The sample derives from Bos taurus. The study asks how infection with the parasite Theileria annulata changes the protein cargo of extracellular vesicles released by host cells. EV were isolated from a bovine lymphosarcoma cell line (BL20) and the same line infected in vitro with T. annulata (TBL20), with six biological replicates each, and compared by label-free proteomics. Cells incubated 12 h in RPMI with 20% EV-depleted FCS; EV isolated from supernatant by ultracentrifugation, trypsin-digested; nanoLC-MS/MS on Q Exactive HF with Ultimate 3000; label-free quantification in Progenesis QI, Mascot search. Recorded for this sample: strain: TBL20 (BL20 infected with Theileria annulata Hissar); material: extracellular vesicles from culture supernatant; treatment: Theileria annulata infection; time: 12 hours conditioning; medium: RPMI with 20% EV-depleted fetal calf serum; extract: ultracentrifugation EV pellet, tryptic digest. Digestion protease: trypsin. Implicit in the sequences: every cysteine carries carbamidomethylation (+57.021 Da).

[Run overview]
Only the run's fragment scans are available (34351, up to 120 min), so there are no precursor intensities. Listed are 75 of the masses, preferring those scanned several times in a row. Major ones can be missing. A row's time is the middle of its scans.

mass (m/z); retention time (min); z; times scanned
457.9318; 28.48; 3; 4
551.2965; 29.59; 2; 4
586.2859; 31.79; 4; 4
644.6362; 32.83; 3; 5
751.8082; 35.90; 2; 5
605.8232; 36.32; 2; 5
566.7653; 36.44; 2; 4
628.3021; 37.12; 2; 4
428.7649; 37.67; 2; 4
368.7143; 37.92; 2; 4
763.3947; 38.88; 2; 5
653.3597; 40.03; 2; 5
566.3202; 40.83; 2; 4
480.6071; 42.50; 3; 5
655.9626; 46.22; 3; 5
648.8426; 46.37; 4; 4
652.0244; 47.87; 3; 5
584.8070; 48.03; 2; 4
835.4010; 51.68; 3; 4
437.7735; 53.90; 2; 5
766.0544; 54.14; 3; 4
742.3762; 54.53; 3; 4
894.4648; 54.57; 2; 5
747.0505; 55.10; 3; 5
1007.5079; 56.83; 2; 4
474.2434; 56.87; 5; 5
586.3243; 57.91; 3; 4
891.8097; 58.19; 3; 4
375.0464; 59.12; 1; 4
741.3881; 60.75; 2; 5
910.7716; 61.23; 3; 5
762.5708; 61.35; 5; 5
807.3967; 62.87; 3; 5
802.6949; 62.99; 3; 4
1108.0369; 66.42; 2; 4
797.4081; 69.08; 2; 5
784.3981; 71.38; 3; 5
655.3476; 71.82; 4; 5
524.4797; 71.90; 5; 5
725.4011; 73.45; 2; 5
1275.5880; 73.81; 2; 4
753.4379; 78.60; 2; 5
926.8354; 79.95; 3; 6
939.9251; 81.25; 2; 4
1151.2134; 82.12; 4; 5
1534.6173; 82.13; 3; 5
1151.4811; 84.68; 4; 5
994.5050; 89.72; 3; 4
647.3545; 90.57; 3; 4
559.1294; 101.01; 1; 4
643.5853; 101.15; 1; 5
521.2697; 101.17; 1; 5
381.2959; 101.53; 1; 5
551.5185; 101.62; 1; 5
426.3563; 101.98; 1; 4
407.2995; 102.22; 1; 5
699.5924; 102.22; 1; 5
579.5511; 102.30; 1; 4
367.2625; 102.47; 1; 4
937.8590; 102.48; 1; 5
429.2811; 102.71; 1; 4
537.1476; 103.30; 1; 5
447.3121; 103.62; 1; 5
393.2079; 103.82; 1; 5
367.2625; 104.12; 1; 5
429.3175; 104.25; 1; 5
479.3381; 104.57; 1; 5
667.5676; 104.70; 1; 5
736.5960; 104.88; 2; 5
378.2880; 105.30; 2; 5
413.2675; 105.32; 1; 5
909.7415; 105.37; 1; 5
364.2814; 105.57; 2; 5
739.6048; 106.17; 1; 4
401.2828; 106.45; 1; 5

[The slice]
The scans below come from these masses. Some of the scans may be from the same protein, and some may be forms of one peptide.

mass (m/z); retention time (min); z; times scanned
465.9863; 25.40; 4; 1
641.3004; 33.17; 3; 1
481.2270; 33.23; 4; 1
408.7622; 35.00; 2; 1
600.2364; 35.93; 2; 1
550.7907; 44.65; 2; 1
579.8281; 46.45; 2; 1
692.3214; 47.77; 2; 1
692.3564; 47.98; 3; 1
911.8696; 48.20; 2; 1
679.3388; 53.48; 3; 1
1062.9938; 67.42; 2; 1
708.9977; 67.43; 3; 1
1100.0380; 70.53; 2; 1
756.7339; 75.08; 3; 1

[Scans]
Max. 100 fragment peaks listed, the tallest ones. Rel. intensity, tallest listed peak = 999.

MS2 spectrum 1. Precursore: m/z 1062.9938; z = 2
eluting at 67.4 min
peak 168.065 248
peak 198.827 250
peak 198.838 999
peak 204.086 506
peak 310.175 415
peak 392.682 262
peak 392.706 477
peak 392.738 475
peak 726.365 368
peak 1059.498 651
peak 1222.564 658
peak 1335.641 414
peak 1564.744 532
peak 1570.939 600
Assignment: QMDSVTQLYTMTSSLEYK (fairly confident)
Peak assignments:
310.175  y2
726.365  y6
1059.498  y9
1222.564  y10
1335.641  y11
1564.744  y13

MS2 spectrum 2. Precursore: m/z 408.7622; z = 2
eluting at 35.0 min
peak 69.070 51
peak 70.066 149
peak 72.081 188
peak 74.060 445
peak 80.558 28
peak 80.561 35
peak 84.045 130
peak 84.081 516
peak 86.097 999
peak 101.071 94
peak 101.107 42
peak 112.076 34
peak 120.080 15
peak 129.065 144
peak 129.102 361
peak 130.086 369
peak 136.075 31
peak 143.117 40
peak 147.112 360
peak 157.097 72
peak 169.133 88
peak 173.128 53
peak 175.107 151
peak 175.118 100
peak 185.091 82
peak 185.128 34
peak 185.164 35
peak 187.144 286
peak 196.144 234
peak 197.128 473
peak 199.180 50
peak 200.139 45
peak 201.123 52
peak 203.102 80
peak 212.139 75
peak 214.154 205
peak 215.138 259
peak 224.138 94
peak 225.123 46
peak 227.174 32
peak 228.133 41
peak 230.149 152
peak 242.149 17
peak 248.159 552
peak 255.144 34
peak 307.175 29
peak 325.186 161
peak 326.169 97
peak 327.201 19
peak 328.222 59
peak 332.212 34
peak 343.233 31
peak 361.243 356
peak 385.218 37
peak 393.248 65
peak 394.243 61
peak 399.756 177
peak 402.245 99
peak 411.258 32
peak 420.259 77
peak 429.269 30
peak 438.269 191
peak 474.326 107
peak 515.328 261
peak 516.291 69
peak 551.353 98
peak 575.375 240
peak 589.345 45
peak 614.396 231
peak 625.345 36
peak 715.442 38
Assignment: QITIITK (confident)
Peak assignments:
74.060  imm(T)
84.045  imm(Q-NH3)
84.081  imm(K-NH3)
86.097  imm(L/I)
101.071  a1
101.107  imm(K)
129.102  y1-H2O
130.086  y1-NH3
147.112  y1
187.144  internal IT-CO
197.128  internal IT-H2O
199.180  internal II-CO
214.154  a2
215.138  internal IT
224.138  b2-H2O
225.123  b2-NH3
227.174  internal II
230.149  y2-H2O
242.149  b2
248.159  y2
325.186  b3-H2O
326.169  b3-NH3
328.222  internal ITI
343.233  y3-H2O
361.243  y3
399.756  prec-H2O++
429.269  internal TIIT
438.269  b4-H2O
474.326  y4
551.353  b5-H2O
575.375  y5

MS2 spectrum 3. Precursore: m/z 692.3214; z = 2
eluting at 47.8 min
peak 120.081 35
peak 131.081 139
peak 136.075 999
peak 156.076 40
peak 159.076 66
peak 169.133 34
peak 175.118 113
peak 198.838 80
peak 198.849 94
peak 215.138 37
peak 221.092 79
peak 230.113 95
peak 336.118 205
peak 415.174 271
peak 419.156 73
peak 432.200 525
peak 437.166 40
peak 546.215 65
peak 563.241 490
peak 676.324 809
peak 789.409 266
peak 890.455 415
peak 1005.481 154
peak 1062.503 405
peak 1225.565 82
Assignment: SAYGDTIIMPCR (confident)
Peak assignments:
131.081  a2
136.075  imm(Y)
159.076  b2
175.118  y1
215.138  internal TI
221.092  internal YG
336.118  internal YGD
415.174  y3-NH3
432.200  y3
437.166  internal YGDT
546.215  y4-NH3
563.241  y4
676.324  y5
789.409  y6
890.455  y7
1005.481  y8
1062.503  y9
1225.565  y10

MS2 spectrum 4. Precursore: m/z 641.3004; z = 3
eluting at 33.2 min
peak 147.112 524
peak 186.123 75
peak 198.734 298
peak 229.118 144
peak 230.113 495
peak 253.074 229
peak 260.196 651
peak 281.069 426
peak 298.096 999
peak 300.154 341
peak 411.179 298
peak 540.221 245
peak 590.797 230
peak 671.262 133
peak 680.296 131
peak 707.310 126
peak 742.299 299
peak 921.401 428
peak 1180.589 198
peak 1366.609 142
Assignment: CHIEMAPGSHAQEVDIK (fairly confident)
Peak assignments:
147.112  y1
229.118  internal EV
260.196  y2
298.096  b2
411.179  b3
540.221  b4
590.797  y11++
671.262  b5
742.299  b6
1180.589  y11

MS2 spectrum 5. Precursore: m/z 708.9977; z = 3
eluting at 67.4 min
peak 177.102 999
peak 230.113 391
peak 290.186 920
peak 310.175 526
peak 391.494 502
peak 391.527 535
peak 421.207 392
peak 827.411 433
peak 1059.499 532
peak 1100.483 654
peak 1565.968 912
Assignment: QMDSVTQLYTMTSSLEYK (tentative)
Peak assignments:
310.175  y2
421.207  y3-H2O
827.411  y7
1059.499  y9

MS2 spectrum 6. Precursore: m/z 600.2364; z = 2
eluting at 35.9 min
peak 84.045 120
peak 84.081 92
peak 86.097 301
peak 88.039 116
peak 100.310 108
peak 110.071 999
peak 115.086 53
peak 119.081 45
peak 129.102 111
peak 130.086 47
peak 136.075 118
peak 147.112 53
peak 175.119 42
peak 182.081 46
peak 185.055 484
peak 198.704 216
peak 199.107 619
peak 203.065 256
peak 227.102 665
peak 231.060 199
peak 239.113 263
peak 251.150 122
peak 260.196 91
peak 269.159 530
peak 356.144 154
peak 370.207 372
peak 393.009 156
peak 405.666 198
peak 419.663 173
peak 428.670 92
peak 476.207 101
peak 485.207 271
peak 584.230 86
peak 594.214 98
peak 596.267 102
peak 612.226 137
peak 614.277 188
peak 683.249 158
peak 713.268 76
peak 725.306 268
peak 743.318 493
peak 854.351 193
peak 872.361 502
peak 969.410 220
Assignment: DDPEEEDTHL (confident)
Peak assignments:
84.045  imm(E-H2O)
86.097  imm(L/I)
88.039  a1
110.071  imm(H)
199.107  internal PE-CO
203.065  a2
227.102  internal PE
231.060  b2
239.113  internal TH
251.150  y2-H2O
269.159  y2
356.144  internal PEE
370.207  y3
476.207  y8-H2O++
485.207  y8++
596.267  y5-H2O
614.277  y5
725.306  y6-H2O
743.318  y6
854.351  y7-H2O
872.361  y7
969.410  y8

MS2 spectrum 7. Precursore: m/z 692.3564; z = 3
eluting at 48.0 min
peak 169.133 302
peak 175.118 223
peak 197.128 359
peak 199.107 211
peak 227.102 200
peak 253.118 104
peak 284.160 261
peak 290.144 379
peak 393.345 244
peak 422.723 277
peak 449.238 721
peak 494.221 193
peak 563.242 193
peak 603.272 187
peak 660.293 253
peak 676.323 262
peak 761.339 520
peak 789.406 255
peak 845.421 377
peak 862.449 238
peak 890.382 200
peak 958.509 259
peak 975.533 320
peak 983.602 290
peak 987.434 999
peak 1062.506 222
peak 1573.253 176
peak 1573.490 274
Assignment: QAQLHVQGLLPETGPTDDR (confident)
Peak assignments:
175.118  y1
199.107  internal PT
227.102  internal PE
290.144  y2
422.723  b8-H2O++
494.221  y9++
603.272  y5
660.293  y6
761.339  y7
845.421  b8-NH3
862.449  b8
890.382  y8
958.509  b9-NH3
975.533  b9
987.434  y9

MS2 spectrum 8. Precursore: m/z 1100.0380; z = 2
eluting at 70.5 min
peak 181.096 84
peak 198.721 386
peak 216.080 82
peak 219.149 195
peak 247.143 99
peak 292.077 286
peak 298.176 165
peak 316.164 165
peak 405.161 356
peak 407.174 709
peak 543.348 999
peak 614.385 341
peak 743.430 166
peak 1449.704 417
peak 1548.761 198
Assignment: FVCMLVTEDDVFEAPTVVK (fairly confident)
Peak assignments:
219.149  a2
247.143  b2
292.077  internal CM
298.176  internal PTV
405.161  internal CML
407.174  b3
543.348  y5
614.385  y6
743.430  y7
1449.704  y13
1548.761  y14

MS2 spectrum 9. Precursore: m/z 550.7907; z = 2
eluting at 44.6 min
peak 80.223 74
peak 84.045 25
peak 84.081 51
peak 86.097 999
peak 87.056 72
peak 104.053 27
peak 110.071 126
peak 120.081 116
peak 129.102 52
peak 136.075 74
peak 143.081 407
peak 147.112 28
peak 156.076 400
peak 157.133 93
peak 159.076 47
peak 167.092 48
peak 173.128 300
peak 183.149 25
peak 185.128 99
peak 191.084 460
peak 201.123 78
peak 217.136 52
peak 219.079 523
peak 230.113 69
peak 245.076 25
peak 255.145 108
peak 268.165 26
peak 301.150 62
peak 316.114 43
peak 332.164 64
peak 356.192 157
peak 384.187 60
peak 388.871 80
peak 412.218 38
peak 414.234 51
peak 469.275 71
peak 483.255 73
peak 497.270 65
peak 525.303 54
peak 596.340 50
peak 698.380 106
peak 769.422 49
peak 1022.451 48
Assignment: SMIASAAITVH (confident)
Peak assignments:
86.097  imm(L/I)
104.053  imm(M)
110.071  imm(H)
143.081  internal AA
156.076  y1
157.133  internal IA-CO
159.076  internal AS
173.128  internal TV-CO
185.128  internal IA
191.084  a2
201.123  internal TV
219.079  b2
230.113  internal ASA
255.145  y2
301.150  internal ASAA
332.164  b3
356.192  y3
469.275  y4
698.380  y7
769.422  y8

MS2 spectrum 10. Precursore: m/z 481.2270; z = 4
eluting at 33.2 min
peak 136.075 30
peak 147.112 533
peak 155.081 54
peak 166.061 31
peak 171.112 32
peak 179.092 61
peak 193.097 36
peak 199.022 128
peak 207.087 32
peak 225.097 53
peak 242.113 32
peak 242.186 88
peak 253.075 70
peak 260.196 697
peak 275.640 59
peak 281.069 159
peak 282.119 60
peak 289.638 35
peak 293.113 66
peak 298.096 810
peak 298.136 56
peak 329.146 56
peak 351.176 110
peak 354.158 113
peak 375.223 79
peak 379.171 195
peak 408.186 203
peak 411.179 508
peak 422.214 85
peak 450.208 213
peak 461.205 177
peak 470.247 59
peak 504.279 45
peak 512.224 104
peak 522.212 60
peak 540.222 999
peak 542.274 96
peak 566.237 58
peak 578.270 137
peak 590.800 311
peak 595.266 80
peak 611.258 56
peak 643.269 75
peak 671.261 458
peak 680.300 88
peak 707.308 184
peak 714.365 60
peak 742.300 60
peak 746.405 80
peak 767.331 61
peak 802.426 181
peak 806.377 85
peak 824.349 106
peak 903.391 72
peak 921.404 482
The same neutral mass as scan 4, in a different charge state and at about the same time. Recurring here: scan 4's b2, b3, b4, b5, b6, y1, y2 and y11++.
Assignment: CHIEMAPGSHAQEVDIK (confident)
Peak assignments:
147.112  y1
155.081  internal PG
207.087  internal SH-H2O
225.097  internal SH
242.113  internal PGS
242.186  y2-H2O
260.196  y2
282.119  internal GSH
298.096  b2
329.146  internal AQE
375.223  y3
379.171  internal PGSH
411.179  b3
450.208  internal PGSHA
470.247  y8++
512.224  a4
522.212  b4-H2O
540.222  b4
542.274  y10++
578.270  internal PGSHAQ
590.800  y11++
643.269  a5
671.261  b5
714.365  y6-NH3
742.300  b6
802.426  y7

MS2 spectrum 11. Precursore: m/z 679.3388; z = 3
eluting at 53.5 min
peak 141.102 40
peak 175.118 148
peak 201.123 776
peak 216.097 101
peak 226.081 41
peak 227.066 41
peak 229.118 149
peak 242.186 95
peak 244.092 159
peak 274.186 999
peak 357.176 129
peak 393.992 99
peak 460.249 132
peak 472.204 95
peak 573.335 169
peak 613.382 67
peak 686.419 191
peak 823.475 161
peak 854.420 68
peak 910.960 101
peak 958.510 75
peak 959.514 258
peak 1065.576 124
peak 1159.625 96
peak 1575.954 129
Assignment: DIQDLQEENQHLIADVR (confident)
Peak assignments:
175.118  y1
201.123  a2
216.097  internal QD-CO
229.118  b2
244.092  internal QD
274.186  y2
357.176  b3
460.249  y4
472.204  b4
573.335  y5
686.419  y6
823.475  y7
1065.576  y9

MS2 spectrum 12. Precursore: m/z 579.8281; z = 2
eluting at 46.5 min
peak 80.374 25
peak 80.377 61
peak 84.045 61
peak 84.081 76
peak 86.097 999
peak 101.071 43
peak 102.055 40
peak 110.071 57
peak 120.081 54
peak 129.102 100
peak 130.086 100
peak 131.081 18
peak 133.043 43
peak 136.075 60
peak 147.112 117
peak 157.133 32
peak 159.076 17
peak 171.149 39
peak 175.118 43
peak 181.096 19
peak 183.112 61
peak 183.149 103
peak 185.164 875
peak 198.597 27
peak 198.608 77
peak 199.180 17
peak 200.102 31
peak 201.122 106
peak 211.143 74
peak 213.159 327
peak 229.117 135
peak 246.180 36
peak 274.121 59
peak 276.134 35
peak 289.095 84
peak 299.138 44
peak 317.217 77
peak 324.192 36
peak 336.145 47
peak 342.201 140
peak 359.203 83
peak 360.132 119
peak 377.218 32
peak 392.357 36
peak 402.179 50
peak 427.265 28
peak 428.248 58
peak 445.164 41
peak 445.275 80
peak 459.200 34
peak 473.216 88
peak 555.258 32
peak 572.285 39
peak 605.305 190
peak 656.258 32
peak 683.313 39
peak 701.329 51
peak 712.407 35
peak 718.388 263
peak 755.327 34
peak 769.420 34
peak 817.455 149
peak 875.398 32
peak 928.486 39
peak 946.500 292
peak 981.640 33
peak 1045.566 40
Assignment: LVEVLCQAVK (confident)
Peak assignments:
84.045  imm(E-H2O)
84.081  imm(K-NH3)
86.097  imm(L/I)
101.071  imm(Q)
102.055  imm(E)
129.102  y1-H2O
130.086  y1-NH3
133.043  imm(C(cam))
147.112  y1
185.164  a2
200.102  internal QA
201.122  internal VE-CO
213.159  b2
229.117  internal VE
246.180  y2
274.121  internal LC
289.095  internal CQ
317.217  y3
324.192  b3-H2O
342.201  b3
360.132  internal CQA
402.179  internal LCQ
427.265  y4-H2O
428.248  y4-NH3
445.275  y4
459.200  internal CQAV
473.216  internal LCQA
605.305  y5
718.388  y6
817.455  y7
928.486  y8-H2O
946.500  y8
1045.566  y9

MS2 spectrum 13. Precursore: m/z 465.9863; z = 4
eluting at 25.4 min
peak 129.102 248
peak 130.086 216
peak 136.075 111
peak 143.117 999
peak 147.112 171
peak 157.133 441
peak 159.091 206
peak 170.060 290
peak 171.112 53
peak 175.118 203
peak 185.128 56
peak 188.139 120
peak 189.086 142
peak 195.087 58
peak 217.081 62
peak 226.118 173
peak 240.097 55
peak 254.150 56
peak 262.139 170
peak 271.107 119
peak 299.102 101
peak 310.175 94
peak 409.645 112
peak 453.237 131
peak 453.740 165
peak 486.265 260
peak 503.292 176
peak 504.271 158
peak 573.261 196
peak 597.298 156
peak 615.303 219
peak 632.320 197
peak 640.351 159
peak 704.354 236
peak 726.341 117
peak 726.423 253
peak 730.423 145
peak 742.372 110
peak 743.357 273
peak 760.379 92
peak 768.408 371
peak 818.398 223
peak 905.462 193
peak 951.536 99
Assignment: ALSEQAEVQHGAHSAVAR (fairly confident)
Peak assignments:
157.133  a2
175.118  y1
185.128  b2
254.150  b3-H2O
453.237  y9++
486.265  y5-NH3
503.292  y5
597.298  y17+++
640.351  y6
768.408  y8
905.462  y9

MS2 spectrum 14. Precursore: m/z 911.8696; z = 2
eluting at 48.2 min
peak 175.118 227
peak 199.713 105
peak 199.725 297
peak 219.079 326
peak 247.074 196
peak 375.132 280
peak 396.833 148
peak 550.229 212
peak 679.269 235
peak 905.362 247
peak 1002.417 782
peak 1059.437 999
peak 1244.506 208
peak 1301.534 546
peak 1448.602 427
Assignment: DMQFGGQGPPEEMEDR (confident)
Peak assignments:
175.118  y1
219.079  a2
247.074  b2
375.132  b3
550.229  y4
679.269  y5
905.362  y7
1002.417  y8
1059.437  y9
1244.506  y11
1301.534  y12
1448.602  y13

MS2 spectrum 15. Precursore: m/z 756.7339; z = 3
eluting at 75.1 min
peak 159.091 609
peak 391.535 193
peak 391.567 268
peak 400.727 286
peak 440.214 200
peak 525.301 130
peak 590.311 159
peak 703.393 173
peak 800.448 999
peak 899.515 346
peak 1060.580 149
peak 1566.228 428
Assignment: VANLNGELGDSWIVPLDNLTK (tentative)
Peak assignments:
159.091  imm(W)
400.727  y7++
440.214  internal PLDN
590.311  y5
703.393  y6
800.448  y7
899.515  y8

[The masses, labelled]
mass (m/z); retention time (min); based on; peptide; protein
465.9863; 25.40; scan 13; ALSEQAEVQHGAHSAVAR; STX11
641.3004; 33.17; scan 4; CHIEMAPGSHAQEVDIK; PODXL
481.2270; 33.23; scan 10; CHIEMAPGSHAQEVDIK; PODXL
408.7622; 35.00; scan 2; QITIITK; PODXL
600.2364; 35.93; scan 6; DDPEEEDTHL; PODXL
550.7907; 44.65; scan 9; SMIASAAITVH; ALCAM
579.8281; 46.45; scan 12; LVEVLCQAVK; PODXL
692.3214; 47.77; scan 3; SAYGDTIIMPCR; ALCAM
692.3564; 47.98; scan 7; QAQLHVQGLLPETGPTDDR; SPNS1
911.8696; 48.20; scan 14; DMQFGGQGPPEEMEDR; PODXL
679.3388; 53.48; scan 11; DIQDLQEENQHLIADVR; STX11
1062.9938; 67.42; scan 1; QMDSVTQLYTMTSSLEYK; ALCAM
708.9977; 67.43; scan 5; QMDSVTQLYTMTSSLEYK (uncertain); ALCAM, if the peptide is right
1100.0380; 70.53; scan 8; FVCMLVTEDDVFEAPTVVK; ALCAM
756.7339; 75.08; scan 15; VANLNGELGDSWIVPLDNLTK (uncertain); PODXL, if the peptide is right

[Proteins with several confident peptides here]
- Scans 1, 3, 8 and 9: 4 peptides of CD166 antigen (ALCAM, Q9BH13). These scans cover residues 33-44, 111-129, 191-208 and 320-330 of its 583 residues. Scan 5 may belong here too.
- Scans 2, 4, 6, 10, 12 and 14: 5 peptides of Podocalyxin (PODXL, F1MLI8). These scans cover residues 324-333, 343-366, 390-405 and 496-505 of its 505 residues. Scan 15 may belong here too.
- Scans 11 and 13: 2 peptides of Syntaxin-11 (STX11, A0AAA9TUZ8). These scans cover residues 71-87 and 133-150 of its 311 residues.